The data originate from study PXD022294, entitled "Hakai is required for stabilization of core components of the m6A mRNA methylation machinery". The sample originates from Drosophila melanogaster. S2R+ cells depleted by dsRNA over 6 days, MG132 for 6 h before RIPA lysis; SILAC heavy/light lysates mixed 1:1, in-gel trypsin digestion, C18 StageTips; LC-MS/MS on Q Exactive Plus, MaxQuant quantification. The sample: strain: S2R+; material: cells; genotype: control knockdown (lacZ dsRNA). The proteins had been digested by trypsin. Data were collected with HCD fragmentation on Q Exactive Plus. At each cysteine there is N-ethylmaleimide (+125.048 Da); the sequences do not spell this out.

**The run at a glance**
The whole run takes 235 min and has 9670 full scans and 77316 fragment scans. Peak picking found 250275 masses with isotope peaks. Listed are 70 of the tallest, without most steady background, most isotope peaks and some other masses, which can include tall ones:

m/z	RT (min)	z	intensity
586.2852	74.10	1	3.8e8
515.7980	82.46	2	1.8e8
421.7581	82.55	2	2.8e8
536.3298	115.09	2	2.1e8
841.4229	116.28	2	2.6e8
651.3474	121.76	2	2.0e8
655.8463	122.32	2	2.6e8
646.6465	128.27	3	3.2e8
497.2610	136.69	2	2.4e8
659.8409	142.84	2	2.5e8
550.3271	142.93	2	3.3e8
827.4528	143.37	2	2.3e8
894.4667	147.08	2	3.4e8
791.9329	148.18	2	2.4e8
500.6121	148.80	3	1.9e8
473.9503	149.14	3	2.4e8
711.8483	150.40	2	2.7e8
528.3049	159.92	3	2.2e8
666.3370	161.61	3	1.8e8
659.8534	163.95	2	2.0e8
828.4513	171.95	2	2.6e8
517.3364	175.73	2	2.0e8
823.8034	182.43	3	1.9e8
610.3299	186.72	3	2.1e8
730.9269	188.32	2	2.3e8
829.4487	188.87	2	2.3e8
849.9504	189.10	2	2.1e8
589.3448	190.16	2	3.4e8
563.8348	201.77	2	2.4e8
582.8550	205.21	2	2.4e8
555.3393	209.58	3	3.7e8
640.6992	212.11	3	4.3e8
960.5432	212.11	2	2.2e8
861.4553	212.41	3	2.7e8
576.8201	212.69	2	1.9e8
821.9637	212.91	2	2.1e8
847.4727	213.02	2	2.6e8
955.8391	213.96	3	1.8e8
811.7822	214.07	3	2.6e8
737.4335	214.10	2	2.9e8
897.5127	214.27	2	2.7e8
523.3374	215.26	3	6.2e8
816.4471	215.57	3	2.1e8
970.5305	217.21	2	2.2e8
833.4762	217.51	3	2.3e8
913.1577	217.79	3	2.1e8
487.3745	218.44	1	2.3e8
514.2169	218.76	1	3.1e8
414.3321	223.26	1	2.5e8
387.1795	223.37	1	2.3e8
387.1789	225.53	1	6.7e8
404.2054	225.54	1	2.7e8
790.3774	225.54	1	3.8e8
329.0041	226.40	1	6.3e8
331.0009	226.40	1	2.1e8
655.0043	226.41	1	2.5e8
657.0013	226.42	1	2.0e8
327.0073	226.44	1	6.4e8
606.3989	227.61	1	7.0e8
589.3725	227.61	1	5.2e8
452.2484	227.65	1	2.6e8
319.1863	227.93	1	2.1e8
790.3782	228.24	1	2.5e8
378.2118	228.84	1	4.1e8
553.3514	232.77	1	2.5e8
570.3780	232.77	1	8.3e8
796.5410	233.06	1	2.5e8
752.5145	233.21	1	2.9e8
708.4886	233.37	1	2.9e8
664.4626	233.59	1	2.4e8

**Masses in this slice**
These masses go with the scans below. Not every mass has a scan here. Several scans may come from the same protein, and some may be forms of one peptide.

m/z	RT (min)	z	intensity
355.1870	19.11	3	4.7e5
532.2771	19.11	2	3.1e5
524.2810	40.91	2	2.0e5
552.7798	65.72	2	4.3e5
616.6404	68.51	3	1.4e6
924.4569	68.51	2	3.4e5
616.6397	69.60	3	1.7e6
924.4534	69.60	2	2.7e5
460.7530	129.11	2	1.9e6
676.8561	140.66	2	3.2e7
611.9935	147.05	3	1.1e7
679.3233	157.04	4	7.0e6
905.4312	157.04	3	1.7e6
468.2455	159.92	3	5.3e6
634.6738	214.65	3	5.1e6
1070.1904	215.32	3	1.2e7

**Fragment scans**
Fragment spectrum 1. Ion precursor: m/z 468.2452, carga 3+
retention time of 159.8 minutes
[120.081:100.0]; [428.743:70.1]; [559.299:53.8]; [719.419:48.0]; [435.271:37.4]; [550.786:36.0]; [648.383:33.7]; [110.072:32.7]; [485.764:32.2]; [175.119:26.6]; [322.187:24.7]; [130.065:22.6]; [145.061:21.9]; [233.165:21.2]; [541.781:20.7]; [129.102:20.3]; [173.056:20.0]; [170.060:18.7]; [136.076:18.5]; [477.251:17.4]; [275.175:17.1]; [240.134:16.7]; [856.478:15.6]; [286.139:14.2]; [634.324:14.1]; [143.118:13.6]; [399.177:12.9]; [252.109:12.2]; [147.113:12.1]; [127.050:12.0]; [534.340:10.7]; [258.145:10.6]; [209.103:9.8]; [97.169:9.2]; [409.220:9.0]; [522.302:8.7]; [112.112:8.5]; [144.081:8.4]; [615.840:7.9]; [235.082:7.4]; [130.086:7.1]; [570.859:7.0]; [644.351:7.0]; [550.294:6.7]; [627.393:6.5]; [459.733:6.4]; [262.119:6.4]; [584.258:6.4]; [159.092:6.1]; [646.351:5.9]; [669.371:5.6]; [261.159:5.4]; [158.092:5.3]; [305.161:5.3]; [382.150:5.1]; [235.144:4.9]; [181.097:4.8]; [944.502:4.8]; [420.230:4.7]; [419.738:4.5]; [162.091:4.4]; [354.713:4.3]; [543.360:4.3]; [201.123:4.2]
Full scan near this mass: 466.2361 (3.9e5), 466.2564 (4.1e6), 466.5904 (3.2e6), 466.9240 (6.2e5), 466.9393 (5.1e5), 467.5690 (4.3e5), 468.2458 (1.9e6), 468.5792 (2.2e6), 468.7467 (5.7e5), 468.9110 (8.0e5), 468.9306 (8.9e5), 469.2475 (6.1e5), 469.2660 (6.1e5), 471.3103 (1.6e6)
Fragment annotation:
- 175.119: y1 +R
- 322.187: y2 +F
- 435.271: y3 +L
- 534.340: y4 +V
- 648.383: y5 +N
- 719.419: y6 +A
- 856.478: y7 +H
- 428.743: y7²⁺
- 485.764: y8²⁺ +N
- 559.299: y9²⁺ +F
- 615.840: y10²⁺ +L
- 644.351: y11²⁺ +G
- 173.056: b2 +DG
- 286.139: b3 +L
- 158.092: y1-NH3
- 305.161: y2-NH3
- 420.230: y7-NH3²⁺
- 477.251: y8-NH3²⁺
- 550.786: y9-NH3²⁺
- 145.061: a2
- 258.145: a3
- 209.103: internal-HA
- 233.165: internal-LF-CO
- 252.109: internal-NH
- 261.159: internal-LF
- 262.119: internal-FN
- 399.177: internal-FNH
- 110.072: Imm-H
- 120.081: Imm-F
Proposed peptides:
  DGLFNHANVLFR | 0.99
Source protein: LD32453p (Q4QQB8)

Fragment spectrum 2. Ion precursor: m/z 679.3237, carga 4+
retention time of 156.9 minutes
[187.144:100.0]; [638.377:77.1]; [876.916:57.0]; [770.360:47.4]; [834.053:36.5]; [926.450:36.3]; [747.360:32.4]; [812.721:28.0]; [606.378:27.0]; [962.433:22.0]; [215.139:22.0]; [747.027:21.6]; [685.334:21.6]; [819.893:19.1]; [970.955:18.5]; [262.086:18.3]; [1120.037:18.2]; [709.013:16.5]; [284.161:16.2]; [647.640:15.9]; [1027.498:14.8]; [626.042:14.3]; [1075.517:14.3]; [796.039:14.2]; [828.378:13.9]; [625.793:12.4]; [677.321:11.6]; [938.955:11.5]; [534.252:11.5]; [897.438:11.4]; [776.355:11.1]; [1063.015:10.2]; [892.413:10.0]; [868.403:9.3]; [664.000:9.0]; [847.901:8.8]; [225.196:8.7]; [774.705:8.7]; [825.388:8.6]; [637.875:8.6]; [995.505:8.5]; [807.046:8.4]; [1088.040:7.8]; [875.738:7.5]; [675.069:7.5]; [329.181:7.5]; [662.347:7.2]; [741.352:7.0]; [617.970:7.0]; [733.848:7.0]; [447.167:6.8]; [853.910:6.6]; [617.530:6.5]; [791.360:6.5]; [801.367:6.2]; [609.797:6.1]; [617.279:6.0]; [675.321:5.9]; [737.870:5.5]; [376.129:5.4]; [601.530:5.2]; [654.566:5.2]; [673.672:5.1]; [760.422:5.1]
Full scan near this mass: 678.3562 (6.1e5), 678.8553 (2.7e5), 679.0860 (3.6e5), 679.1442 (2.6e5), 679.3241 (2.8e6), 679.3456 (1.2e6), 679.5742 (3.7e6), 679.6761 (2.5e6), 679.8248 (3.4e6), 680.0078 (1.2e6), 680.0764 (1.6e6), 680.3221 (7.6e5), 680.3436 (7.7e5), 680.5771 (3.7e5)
Fragment annotation:
- 534.252: y4
- 662.347: y5 +K
- 733.848: y11²⁺
- 791.360: y12²⁺ +D
- 847.901: y13²⁺ +L
- 897.438: y14²⁺ +V
- 970.955: y15²⁺ +M[+15.9949]
- 647.640: y15³⁺
- 1027.498: y16²⁺ +I
- 685.334: y16³⁺
- 1063.015: y17²⁺ +A
- 709.013: y17³⁺
- 1120.037: y18²⁺ +N
- 747.027: y18³⁺
- 796.039: y19³⁺ +M[+15.9949]
- 834.053: y20³⁺ +N
- 625.793: y20⁴⁺
- 215.139: b2 +TL
- 329.181: b3 +N
- 938.955: y15-CH4SO²⁺
- 962.433: y15-NH3²⁺
- 1088.040: y18-CH4SO²⁺
- 187.144: a2
- 675.069: prec-NH3⁴⁺
- 376.129: internal-NM[+15.9949]N
- 447.167: internal-NM[+15.9949]NA
- 626.042: y20⁴⁺ isotope
- 675.321: prec-NH3⁴⁺ isotope
- 747.360: y18³⁺ isotope
Proposed peptides:
  TLNM[+15.9949]NAIM[+15.9949]VLDREEENFKETER | 0.99
Source protein: LD32453p (Q4QQB8)

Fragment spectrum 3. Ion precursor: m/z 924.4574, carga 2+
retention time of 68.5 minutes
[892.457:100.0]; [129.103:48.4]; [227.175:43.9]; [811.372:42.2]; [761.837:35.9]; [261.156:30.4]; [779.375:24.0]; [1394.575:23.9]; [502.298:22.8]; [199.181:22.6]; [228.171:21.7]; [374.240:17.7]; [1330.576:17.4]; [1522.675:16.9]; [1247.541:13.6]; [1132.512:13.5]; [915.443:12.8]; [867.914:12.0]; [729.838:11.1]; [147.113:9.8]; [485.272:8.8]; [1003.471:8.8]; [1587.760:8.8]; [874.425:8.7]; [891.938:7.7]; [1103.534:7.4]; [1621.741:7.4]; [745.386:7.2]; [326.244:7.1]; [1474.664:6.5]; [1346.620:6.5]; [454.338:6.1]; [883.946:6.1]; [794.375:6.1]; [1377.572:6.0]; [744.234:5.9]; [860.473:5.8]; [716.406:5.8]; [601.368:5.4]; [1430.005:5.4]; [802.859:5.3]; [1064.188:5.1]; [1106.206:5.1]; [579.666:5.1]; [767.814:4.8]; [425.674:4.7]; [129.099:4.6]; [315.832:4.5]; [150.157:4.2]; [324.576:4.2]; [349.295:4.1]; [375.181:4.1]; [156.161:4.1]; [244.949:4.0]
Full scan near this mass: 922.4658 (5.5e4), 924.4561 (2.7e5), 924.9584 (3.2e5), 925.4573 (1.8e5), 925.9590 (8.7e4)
Fragment annotation:
- 147.113: y1 +K
- 261.156: y2 +N
- 374.240: y3 +L
- 502.298: y4 +Q
- 745.386: y6 +QD
- 874.425: y7 +E
- 1003.471: y8 +E
- 1132.512: y9 +E
- 1247.541: y10 +D
- 1394.575: y11 +M[+15.9949]
- 1522.675: y12 +K
- 761.837: y12²⁺
- 1621.741: y13 +V
- 811.372: y13²⁺
- 867.914: y14²⁺ +I
- 227.175: b2 +II
- 326.244: b3 +V
- 454.338: b4 +K
- 601.368: b5 +M[+15.9949]
- 716.406: b6 +D
- 1103.534: b9 +EEE
- 1346.620: b11 +QD
- 1474.664: b12 +Q
- 1587.760: b13 +L
- 794.375: b13²⁺
- 129.103: y1-H2O
- 485.272: y4-NH3
- 1330.576: y11-CH4SO
- 729.838: y12-CH4SO²⁺
- 779.375: y13-CH4SO²⁺
- 802.859: y13-NH3²⁺
- 199.181: a2
- 892.457: prec-CH4SO²⁺
- 915.443: prec-H2O²⁺
- 228.171: internal-VK
Proposed peptides:
  IIVKM[+15.9949]DEEEQDQLNK | 0.99
Source protein: LD32453p (Q4QQB8)

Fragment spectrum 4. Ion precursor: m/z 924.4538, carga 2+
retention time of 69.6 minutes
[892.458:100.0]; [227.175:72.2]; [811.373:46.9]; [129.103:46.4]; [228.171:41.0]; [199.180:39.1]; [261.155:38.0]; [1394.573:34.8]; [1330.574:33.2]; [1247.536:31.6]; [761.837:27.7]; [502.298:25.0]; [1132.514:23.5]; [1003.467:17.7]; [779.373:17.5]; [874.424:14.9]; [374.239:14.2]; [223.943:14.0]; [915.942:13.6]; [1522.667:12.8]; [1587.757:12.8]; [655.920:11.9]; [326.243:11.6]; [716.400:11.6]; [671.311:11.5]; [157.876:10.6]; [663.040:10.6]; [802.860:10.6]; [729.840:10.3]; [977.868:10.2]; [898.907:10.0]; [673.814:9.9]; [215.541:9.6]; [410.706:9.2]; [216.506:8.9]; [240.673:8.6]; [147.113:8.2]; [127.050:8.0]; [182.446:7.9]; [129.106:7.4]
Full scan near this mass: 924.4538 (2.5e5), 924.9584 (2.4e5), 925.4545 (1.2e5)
The same precursor as scan 3. The peaks in common include that scan's y7, y8, y9, y10, y11, y12, y12²⁺ and y13²⁺.
Fragment annotation:
- 147.113: y1 +K
- 261.155: y2 +N
- 374.239: y3 +L
- 502.298: y4 +Q
- 874.424: y7 +EQD
- 1003.467: y8 +E
- 1132.514: y9 +E
- 1247.536: y10 +D
- 1394.573: y11 +M[+15.9949]
- 1522.667: y12 +K
- 761.837: y12²⁺
- 811.373: y13²⁺ +V
- 227.175: b2 +II
- 326.243: b3 +V
- 716.400: b6 +KM[+15.9949]D
- 673.814: b11²⁺
- 1587.757: b13 +QL
- 129.103: y1-H2O
- 1330.574: y11-CH4SO
- 729.840: y12-CH4SO²⁺
- 779.373: y13-CH4SO²⁺
- 802.860: y13-NH3²⁺
- 199.180: a2
- 892.458: prec-CH4SO²⁺
- 915.942: prec-NH3²⁺
- 228.171: internal-VK
Proposed peptides:
  IIVKM[+15.9949]DEEEQDQLNK | 0.99
Source protein: LD32453p (Q4QQB8)

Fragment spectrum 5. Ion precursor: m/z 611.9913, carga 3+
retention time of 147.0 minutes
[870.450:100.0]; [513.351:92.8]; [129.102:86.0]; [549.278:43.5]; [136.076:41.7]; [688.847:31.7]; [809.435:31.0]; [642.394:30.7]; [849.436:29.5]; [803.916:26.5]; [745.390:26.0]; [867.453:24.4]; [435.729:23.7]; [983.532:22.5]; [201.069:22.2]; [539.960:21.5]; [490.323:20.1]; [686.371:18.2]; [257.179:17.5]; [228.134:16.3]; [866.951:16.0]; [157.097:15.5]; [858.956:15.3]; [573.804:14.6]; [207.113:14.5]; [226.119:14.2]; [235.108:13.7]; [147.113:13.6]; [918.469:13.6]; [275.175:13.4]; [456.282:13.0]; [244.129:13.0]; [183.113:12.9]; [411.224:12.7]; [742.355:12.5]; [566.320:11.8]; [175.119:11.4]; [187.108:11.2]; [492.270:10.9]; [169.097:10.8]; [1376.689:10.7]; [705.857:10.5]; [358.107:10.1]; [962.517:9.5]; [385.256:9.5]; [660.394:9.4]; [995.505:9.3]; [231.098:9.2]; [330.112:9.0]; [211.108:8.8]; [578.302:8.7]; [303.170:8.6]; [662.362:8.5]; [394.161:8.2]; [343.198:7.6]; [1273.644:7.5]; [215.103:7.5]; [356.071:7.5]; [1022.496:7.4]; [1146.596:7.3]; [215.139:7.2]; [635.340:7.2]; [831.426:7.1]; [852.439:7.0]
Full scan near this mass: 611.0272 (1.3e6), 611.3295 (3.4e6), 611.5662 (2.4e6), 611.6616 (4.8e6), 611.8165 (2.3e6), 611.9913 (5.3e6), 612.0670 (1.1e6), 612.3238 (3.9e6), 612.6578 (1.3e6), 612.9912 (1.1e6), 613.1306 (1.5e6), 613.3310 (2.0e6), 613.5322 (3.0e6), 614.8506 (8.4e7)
Fragment annotation:
- 147.113: y1 +K
- 660.394: y6
- 1273.644: y11
- 705.857: y12²⁺ +H
- 803.916: y14²⁺ +PV
- 228.134: b2 +LN
- 662.362: b6
- 129.102: y1-H2O
- 983.532: y8-H2O
- 492.270: y8-H2O²⁺
- 211.108: b2-NH3
Proposed peptides:
  LNPVHTNGCLTGLEIK | 0.90
Source protein: LD32453p (Q4QQB8)

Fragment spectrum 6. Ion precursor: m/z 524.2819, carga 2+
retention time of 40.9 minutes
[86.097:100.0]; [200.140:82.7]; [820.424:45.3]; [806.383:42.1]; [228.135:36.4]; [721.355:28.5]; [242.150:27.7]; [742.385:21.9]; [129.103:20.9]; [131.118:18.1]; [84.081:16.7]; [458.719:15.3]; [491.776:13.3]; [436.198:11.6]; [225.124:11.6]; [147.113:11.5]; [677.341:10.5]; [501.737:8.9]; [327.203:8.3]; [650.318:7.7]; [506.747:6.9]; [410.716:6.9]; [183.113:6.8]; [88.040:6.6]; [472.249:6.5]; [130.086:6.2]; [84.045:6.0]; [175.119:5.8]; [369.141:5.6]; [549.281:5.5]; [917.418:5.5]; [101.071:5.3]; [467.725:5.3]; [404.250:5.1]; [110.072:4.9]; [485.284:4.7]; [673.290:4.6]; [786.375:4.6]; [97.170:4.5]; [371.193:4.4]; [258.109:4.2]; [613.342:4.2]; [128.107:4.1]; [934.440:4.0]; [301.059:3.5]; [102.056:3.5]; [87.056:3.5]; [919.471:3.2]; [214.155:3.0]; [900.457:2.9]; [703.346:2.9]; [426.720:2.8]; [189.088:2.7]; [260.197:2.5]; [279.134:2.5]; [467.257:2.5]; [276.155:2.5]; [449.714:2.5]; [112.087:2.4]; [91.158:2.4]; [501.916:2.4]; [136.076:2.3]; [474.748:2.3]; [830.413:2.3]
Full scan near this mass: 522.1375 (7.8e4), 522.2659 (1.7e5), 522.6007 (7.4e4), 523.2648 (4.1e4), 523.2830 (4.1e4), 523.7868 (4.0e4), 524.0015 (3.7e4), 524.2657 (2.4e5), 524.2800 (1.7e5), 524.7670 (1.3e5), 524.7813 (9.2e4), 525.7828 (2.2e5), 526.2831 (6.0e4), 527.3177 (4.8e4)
Fragment annotation:
- 147.113: y1 +K
- 276.155: y2 +E
- 404.250: y3 +K
- 650.318: y5 +MD
- 721.355: y6 +A
- 820.424: y7 +V
- 410.716: y7²⁺
- 467.257: y8²⁺ +I
- 228.135: b2 +NI
- 327.203: b3 +V
- 129.103: y1-H2O
- 130.086: y1-NH3
- 703.346: y6-H2O
- 87.056: a1
- 200.140: a2
- 84.045: Imm-E-H2O
- 84.081: Imm-K-NH3
- 86.097: Imm-L/I
- 88.040: Imm-D
- 102.056: Imm-E
Proposed peptides:
  NIVAMDKEK | 0.90
Source protein: LD32453p (Q4QQB8)
Likely co-fragmented peptide: IQEQLNM[+15.9949]R/2 at m/z 524.27, with y1 175.119, b2 242.150, b3 371.193, y3 436.198, y4 549.281, y5 677.341, y6 806.383, y7 934.440

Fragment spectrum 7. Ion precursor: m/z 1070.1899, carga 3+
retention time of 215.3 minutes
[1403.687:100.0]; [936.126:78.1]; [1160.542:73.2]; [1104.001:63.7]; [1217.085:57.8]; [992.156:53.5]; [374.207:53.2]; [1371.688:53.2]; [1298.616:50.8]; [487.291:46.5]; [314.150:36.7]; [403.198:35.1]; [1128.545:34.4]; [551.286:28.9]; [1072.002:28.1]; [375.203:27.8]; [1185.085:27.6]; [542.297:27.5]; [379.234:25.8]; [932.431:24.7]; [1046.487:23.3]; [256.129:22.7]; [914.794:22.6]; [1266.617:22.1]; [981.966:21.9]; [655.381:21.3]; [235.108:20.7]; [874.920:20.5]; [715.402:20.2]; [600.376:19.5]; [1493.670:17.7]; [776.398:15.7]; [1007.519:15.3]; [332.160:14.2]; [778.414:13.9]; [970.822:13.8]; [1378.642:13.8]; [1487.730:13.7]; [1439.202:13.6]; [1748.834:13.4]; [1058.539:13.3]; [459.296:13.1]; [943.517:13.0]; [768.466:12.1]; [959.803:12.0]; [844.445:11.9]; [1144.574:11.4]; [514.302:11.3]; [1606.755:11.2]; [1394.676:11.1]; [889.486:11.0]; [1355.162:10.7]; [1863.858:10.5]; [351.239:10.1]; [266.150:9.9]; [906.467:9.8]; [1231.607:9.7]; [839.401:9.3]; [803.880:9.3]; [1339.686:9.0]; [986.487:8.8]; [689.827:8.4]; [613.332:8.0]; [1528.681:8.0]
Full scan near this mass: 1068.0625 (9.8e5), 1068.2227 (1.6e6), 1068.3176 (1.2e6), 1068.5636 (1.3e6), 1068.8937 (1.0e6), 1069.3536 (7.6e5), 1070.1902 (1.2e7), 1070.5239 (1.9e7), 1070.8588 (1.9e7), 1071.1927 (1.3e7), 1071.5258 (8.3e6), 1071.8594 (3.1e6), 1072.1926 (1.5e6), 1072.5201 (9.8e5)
Fragment annotation:
- 551.286: y5
- 778.414: y7 +NI
- 906.467: y8 +Q
- 1007.519: y9 +T
- 1144.574: y10 +H
- 1231.607: y11 +S
- 1378.642: y12 +M[+15.9949]
- 689.827: y12²⁺
- 1493.670: y13 +D
- 1606.755: y14 +L
- 803.880: y14²⁺
- 839.401: y15²⁺ +A
- 1748.834: y16 +A
- 874.920: y16²⁺
- 1863.858: y17 +D
- 932.431: y17²⁺
- 981.966: y18²⁺ +V
- 1046.487: y19²⁺ +E
- 1104.001: y20²⁺ +D
- 1160.542: y21²⁺ +L
- 1217.085: y22²⁺ +I
- 1298.616: y23²⁺ +Y
- 1355.162: y24²⁺ +L
- 1403.687: y25²⁺ +P
- 1439.202: y26²⁺ +A
- 959.803: y26³⁺
- 1487.730: y27²⁺ +P
- 992.156: y27³⁺
- 235.108: b2 +FS
- 332.160: b3 +P
- 403.198: b4 +A
- 613.332: b6 +PL
- 776.398: b7 +Y
- 889.486: b8 +I
- 487.291: y5-CH4SO
- 600.376: y6-CH4SO
- 943.517: y9-CH4SO
- 1072.002: y20-CH4SO²⁺
- 1128.545: y21-CH4SO²⁺
- 1185.085: y22-CH4SO²⁺
- 1266.617: y23-CH4SO²⁺
- 1371.688: y25-CH4SO²⁺
- 1394.676: y25-H2O²⁺
- 314.150: b3-H2O
- 375.203: a4
- 256.129: internal-SPA
- 266.150: internal-PAP
- 374.207: internal-PLY
- 379.234: internal-PAPL
- 542.297: internal-PAPLY
- 655.381: internal-PAPLYI
- 715.402: internal-PLYILD
Proposed peptides:
  FSPAPLYILDEVDAALDM[+15.9949]SHTQNIGSM[+15.9949]LK | 0.99
Source protein: LD32453p (Q4QQB8)

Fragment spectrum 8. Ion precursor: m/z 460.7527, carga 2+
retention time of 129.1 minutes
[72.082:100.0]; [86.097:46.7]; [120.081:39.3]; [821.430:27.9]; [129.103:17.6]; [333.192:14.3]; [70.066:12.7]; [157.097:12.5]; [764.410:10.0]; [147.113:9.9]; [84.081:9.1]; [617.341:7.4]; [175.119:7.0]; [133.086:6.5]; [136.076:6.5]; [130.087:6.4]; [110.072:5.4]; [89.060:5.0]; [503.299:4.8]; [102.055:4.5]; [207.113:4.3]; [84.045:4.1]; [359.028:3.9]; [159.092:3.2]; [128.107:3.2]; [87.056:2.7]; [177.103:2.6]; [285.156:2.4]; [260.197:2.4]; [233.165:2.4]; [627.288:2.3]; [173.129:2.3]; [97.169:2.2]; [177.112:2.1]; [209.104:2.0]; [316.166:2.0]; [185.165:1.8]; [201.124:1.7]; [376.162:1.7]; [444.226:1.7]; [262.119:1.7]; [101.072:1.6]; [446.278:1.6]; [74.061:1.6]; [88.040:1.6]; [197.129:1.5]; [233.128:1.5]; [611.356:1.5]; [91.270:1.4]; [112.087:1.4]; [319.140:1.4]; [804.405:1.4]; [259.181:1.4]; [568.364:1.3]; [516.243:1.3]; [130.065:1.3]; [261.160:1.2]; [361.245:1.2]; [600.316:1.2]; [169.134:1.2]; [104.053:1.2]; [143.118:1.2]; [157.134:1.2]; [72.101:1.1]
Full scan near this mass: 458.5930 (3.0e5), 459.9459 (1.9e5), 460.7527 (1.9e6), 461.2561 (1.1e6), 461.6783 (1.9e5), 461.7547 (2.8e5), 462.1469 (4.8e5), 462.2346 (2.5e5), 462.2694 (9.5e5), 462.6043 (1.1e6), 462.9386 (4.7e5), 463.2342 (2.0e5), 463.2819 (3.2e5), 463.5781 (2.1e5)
Fragment annotation:
- 147.113: y1 +K
- 333.192: y2 +W
- 446.278: y3 +I
- 503.299: y4 +G
- 617.341: y5 +N
- 764.410: y6 +F
- 821.430: y7 +G
- 157.097: b2 +VG
- 130.087: y1-NH3
- 316.166: y2-NH3
- 600.316: y5-NH3
- 804.405: y7-NH3
- 129.103: a2
- 262.119: internal-FN
- 285.156: internal-NGI
- 319.140: internal-GFN
- 376.162: internal-GFNG
- 72.082: Imm-V
- 84.081: Imm-K-NH3
- 86.097: Imm-L/I
- 87.056: Imm-N
- 120.081: Imm-F
- 159.092: Imm-W
Proposed peptides:
  VGFNGIWK | 0.99
Source protein: LD32453p (Q4QQB8)

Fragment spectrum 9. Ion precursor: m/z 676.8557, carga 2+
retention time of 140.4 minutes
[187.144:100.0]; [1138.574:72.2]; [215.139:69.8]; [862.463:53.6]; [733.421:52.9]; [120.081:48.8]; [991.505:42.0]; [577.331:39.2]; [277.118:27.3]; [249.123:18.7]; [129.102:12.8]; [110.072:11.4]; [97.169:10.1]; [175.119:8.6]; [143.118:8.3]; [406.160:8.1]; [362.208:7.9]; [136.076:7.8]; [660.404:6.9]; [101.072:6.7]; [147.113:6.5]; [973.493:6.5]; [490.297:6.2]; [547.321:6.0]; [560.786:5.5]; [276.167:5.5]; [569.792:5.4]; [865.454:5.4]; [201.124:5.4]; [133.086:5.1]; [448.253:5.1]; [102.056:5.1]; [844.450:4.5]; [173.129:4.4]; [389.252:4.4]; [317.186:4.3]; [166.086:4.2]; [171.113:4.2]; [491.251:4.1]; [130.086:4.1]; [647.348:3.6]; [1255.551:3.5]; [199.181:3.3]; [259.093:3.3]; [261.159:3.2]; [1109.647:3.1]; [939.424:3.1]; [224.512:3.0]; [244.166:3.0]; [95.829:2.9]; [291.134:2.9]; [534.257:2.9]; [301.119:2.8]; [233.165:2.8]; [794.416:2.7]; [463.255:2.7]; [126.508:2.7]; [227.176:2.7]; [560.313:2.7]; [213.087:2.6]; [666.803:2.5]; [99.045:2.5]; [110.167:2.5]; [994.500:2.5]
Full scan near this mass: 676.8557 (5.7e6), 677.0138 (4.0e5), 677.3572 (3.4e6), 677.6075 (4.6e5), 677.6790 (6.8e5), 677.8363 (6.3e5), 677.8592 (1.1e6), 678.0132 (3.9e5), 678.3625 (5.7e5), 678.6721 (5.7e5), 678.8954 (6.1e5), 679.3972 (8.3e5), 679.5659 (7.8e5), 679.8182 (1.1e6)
Fragment annotation:
- 175.119: y1 +R
- 276.167: y2 +T
- 389.252: y3 +I
- 490.297: y4 +T
- 577.331: y5 +S
- 733.421: y7 +GV
- 862.463: y8 +E
- 991.505: y9 +E
- 1138.574: y10 +F
- 569.792: y10²⁺
- 215.139: b2 +TL
- 362.208: b3 +F
- 491.251: b4 +E
- 844.450: y8-H2O
- 973.493: y9-H2O
- 560.786: y10-H2O²⁺
- 187.144: a2
- 463.255: a4
- 233.165: internal-LF-CO
- 249.123: internal-FE-CO
- 259.093: internal-EE
- 261.159: internal-LF
- 277.118: internal-FE
- 406.160: internal-FEE
- 102.056: Imm-E
- 120.081: Imm-F
Proposed peptides:
  TLFEEGVSTITR | 0.99
Source protein: LD32453p (Q4QQB8)

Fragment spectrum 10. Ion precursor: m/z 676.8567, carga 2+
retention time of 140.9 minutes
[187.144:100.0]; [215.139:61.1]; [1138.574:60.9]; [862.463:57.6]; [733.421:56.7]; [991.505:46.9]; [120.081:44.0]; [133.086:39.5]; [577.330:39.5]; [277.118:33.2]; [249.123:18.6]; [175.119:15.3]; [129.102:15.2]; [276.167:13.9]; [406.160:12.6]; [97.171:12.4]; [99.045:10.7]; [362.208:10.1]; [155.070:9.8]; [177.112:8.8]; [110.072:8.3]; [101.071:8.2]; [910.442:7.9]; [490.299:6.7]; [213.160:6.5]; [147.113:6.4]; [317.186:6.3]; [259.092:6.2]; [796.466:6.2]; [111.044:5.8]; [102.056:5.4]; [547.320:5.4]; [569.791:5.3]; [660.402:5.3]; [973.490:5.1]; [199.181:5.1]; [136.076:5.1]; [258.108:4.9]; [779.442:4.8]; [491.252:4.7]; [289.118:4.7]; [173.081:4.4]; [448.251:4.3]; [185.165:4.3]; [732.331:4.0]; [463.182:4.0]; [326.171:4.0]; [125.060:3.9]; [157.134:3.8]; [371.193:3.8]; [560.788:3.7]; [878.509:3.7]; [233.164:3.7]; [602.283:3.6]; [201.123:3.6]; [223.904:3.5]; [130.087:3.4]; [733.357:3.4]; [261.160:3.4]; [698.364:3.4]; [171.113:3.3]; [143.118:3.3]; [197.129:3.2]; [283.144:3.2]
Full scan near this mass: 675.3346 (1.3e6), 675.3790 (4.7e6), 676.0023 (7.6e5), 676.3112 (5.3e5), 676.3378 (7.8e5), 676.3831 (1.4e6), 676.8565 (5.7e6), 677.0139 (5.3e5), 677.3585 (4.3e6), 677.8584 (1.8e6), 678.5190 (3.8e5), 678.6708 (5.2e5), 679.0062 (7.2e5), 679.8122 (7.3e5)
The same precursor as scan 9 and at about the same time. Recurring here: scan 9's y2, y4, y5, y7, y8, y9, y10 and y10²⁺.
Fragment annotation:
- 175.119: y1 +R
- 276.167: y2 +T
- 490.299: y4 +TI
- 577.330: y5 +S
- 733.421: y7 +GV
- 862.463: y8 +E
- 991.505: y9 +E
- 1138.574: y10 +F
- 569.791: y10²⁺
- 215.139: b2 +TL
- 362.208: b3 +F
- 491.252: b4 +E
- 973.490: y9-H2O
- 560.788: y10-H2O²⁺
- 197.129: b2-H2O
- 602.283: b5-H2O
- 187.144: a2
- 233.164: internal-LF-CO
- 249.123: internal-FE-CO
- 259.092: internal-EE
- 261.160: internal-LF
- 277.118: internal-FE
- 406.160: internal-FEE
- 463.182: internal-FEEG
- 102.056: Imm-E
- 120.081: Imm-F
Proposed peptides:
  TLFEEGVSTITR | 0.99
Source protein: LD32453p (Q4QQB8)

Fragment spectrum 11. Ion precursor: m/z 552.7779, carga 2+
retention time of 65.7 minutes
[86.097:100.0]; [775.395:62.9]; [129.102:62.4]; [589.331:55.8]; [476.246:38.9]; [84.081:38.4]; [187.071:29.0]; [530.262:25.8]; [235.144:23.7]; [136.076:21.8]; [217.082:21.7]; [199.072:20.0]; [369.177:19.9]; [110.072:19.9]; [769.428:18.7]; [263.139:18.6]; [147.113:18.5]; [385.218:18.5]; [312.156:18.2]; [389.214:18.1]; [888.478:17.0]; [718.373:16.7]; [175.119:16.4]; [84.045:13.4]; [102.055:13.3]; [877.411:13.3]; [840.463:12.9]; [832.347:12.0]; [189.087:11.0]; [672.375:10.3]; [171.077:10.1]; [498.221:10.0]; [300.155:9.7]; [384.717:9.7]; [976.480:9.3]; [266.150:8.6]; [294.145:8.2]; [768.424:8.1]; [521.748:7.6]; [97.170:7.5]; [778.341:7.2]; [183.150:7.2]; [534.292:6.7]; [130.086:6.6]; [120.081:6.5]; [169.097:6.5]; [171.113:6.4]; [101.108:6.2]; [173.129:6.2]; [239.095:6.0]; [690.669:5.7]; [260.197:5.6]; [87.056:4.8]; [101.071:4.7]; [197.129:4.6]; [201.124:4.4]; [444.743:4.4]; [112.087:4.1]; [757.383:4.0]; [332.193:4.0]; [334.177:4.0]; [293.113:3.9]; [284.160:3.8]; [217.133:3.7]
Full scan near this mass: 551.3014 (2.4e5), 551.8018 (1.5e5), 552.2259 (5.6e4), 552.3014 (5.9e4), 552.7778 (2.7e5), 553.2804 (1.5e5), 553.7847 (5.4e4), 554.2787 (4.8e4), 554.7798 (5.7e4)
Fragment annotation:
- 147.113: y1 +K
- 332.193: y3 +GQ
- 389.214: y4 +G
- 476.246: y5 +S
- 589.331: y6 +L
- 718.373: y7 +E
- 775.395: y8 +G
- 888.478: y9 +L
- 444.743: y9²⁺
- 217.082: b2 +ES
- 129.102: y1-H2O
- 130.086: y1-NH3
- 757.383: y8-H2O
- 199.072: b2-H2O
- 312.156: b3-H2O
- 369.177: b4-H2O
- 498.221: b5-H2O
- 102.055: a1
- 189.087: a2
- 171.113: internal-LG
- 173.129: internal-SL-CO
- 187.071: internal-GE
- 201.124: internal-SL
- 300.155: internal-LGE
- 84.045: Imm-E-H2O
- 84.081: Imm-K-NH3
- 86.097: Imm-L/I
- 101.071: Imm-Q
- 101.108: Imm-K
Proposed peptides:
  ESLGELSGGQK | 0.99
Source protein: LD32453p (Q4QQB8)

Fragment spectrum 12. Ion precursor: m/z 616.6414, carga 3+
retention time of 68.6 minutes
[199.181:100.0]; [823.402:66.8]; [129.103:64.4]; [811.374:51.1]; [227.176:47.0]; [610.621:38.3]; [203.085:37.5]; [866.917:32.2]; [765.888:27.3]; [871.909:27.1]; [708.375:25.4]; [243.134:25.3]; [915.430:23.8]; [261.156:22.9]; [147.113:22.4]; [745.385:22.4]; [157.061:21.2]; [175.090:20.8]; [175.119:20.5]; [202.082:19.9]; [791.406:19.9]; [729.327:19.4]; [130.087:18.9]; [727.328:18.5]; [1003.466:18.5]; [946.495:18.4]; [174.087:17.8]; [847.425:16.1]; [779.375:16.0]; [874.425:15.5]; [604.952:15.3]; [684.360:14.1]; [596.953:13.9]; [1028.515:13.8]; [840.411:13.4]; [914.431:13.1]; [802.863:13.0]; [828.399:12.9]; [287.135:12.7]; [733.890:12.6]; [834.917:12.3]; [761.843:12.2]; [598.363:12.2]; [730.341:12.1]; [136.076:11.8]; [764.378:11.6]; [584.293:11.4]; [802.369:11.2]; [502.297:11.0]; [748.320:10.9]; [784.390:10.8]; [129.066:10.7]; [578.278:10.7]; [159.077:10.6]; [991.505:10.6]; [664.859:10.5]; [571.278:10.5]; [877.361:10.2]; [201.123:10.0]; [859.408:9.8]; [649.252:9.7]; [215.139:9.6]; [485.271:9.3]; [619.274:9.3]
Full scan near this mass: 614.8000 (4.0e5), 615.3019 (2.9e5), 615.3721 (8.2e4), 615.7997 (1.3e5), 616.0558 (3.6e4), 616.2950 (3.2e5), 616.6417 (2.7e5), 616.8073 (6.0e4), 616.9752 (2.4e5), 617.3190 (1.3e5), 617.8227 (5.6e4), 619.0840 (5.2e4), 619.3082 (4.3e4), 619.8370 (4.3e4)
Same neutral mass as scan 3, at another charge and at about the same time. Recurring here: scan 3's y1, y2, y4, y6, y7, y8, y12²⁺ and y13²⁺.
Fragment annotation:
- 147.113: y1 +K
- 261.156: y2 +N
- 502.297: y4 +QL
- 745.385: y6 +QD
- 874.425: y7 +E
- 1003.466: y8 +E
- 761.843: y12²⁺
- 811.374: y13²⁺ +V
- 227.176: b2 +II
- 129.103: y1-H2O
- 130.087: y1-NH3
- 485.271: y4-NH3
- 779.375: y13-CH4SO²⁺
- 802.369: y13-H2O²⁺
- 802.863: y13-NH3²⁺
- 859.408: y14-NH3²⁺
- 729.327: b12-NH3²⁺
- 199.181: a2
Proposed peptides:
  IIVKM[+15.9949]DEEEQDQLNK | 0.99
Source protein: LD32453p (Q4QQB8)

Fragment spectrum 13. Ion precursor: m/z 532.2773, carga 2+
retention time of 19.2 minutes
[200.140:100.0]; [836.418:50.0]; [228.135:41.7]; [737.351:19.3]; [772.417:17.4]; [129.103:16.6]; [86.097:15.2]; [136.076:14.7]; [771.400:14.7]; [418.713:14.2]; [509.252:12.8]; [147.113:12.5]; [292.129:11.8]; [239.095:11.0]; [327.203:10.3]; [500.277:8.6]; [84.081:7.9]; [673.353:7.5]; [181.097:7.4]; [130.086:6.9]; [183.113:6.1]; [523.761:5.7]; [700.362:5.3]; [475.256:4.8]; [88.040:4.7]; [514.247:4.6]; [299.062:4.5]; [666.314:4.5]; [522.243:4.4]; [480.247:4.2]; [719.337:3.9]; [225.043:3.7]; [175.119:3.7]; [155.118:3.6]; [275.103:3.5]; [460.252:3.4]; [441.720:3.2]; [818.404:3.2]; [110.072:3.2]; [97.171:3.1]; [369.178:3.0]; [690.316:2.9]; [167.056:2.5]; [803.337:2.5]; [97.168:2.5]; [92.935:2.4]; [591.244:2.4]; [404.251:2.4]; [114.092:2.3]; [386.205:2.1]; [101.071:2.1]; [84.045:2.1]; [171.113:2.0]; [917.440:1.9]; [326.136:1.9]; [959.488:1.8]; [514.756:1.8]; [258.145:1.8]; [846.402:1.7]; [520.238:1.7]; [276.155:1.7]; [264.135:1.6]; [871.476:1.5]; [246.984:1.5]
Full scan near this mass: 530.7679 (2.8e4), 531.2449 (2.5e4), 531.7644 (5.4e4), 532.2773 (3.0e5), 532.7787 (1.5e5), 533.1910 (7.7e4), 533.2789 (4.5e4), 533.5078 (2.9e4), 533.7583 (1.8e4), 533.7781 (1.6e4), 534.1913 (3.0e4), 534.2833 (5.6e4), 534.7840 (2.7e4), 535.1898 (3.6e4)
Compared with scan 6, this peptide measures about 15.99 Da heavier. The peaks in common include that scan's b2, b3, y1, y2 and y3. Moved by the same mass, divided by the ion's charge: scan 6's y5 to 666.314, y6 to 737.351, y7 to 836.418, y7²⁺ to 418.713, y8²⁺ to 475.256.
Fragment annotation:
- 147.113: y1 +K
- 276.155: y2 +E
- 404.251: y3 +K
- 666.314: y5 +M[+15.9949]D
- 737.351: y6 +A
- 369.178: y6²⁺
- 836.418: y7 +V
- 418.713: y7²⁺
- 475.256: y8²⁺ +I
- 228.135: b2 +NI
- 327.203: b3 +V
- 917.440: b8
- 129.103: y1-H2O
- 130.086: y1-NH3
- 258.145: y2-H2O
- 673.353: y6-CH4SO
- 719.337: y6-H2O
- 772.417: y7-CH4SO
- 818.404: y7-H2O
- 200.140: a2
- 500.277: prec-CH4SO²⁺
- 523.761: prec-NH3²⁺
- 171.113: internal-VA
- 84.045: Imm-E-H2O
- 84.081: Imm-K-NH3
- 86.097: Imm-L/I
- 88.040: Imm-D
Proposed peptides:
  NIVAM[+15.9949]DKEK | 0.99
Source protein: LD32453p (Q4QQB8)

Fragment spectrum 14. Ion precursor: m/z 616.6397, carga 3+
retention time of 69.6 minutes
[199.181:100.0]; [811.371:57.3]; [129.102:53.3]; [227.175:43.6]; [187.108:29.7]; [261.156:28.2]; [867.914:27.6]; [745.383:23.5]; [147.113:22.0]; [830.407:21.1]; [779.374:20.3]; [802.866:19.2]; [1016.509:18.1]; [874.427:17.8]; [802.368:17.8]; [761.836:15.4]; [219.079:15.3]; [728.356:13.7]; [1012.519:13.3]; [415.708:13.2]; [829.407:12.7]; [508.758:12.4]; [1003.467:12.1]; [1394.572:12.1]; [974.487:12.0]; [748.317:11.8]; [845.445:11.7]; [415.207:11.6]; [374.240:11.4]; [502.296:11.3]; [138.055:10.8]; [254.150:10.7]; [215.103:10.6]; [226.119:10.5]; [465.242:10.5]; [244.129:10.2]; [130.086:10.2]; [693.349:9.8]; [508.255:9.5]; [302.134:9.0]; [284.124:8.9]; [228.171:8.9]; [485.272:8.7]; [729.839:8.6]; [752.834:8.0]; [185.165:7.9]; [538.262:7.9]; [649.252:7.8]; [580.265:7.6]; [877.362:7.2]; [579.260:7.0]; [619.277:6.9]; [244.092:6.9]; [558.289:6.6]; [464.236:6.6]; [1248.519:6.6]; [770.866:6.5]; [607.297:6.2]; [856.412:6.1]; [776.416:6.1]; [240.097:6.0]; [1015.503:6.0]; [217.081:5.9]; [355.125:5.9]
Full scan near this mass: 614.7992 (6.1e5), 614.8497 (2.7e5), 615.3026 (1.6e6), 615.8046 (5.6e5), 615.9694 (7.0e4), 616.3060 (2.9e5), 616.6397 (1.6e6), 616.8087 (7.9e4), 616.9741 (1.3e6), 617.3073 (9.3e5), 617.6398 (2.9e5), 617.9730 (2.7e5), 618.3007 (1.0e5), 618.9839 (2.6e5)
The same neutral mass as scan 3, in a different charge state. Recurring here: that scan's y4, y6, y7, y8, y11, y12²⁺, y13²⁺ and y14²⁺.
Fragment annotation:
- 147.113: y1 +K
- 261.156: y2 +N
- 374.240: y3 +L
- 502.296: y4 +Q
- 745.383: y6 +QD
- 874.427: y7 +E
- 1003.467: y8 +E
- 1394.572: y11 +M[+15.9949]DE
- 761.836: y12²⁺ +K
- 811.371: y13²⁺ +V
- 867.914: y14²⁺ +I
- 227.175: b2 +II
- 845.445: b7
- 974.487: b8 +E
- 129.102: y1-H2O
- 130.086: y1-NH3
- 244.129: y2-NH3
- 485.272: y4-NH3
- 728.356: y6-NH3
- 856.412: y7-H2O
- 729.839: y12-CH4SO²⁺
- 752.834: y12-H2O²⁺
- 779.374: y13-CH4SO²⁺
- 802.368: y13-H2O²⁺
- 802.866: y13-NH3²⁺
- 607.297: b10-H2O²⁺
- 199.181: a2
- 228.171: internal-VK
- 244.092: internal-QD
Proposed peptides:
  IIVKM[+15.9949]DEEEQDQLNK | 0.99
Source protein: LD32453p (Q4QQB8)
Likely co-fragmented peptide: DVSVHIDTTDK/2 at m/z 615.30, with b2 215.103, b3 302.134, y4 464.236, b5 538.262, y5 579.260, y7 829.407, y9 1015.503

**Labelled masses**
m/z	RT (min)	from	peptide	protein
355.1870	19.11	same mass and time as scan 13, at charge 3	NIVAM[+15.9949]DKEK	LD32453p (Q4QQB8)
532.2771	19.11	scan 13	NIVAM[+15.9949]DKEK	LD32453p (Q4QQB8)
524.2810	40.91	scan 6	NIVAMDKEK	LD32453p (Q4QQB8)
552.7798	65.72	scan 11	ESLGELSGGQK	LD32453p (Q4QQB8)
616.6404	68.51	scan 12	IIVKM[+15.9949]DEEEQDQLNK	LD32453p (Q4QQB8)
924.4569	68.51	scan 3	IIVKM[+15.9949]DEEEQDQLNK	LD32453p (Q4QQB8)
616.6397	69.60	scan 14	IIVKM[+15.9949]DEEEQDQLNK	LD32453p (Q4QQB8)
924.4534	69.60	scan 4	IIVKM[+15.9949]DEEEQDQLNK	LD32453p (Q4QQB8)
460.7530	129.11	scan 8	VGFNGIWK	LD32453p (Q4QQB8)
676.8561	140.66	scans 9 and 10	TLFEEGVSTITR	LD32453p (Q4QQB8)
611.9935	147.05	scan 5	LNPVHTNGCLTGLEIK	LD32453p (Q4QQB8)
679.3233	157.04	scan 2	TLNM[+15.9949]NAIM[+15.9949]VLDREEENFKETER	LD32453p (Q4QQB8)
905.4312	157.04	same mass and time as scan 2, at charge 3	TLNM[+15.9949]NAIM[+15.9949]VLDREEENFKETER	LD32453p (Q4QQB8)
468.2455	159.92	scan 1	DGLFNHANVLFR	LD32453p (Q4QQB8)
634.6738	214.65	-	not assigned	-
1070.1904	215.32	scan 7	FSPAPLYILDEVDAALDM[+15.9949]SHTQNIGSM[+15.9949]LK	LD32453p (Q4QQB8)

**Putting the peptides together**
- Scans 1, 2, 3, 4, 5, 6, 7, 8, 9, 10, 11, 12, 13 and 14: 9 peptides of LD32453p (Q4QQB8). These scans cover residues 991-1012, 1015-1023, 1027-1041, 1065-1099, 1113-1141 and 1156-1179 of its 1190 residues.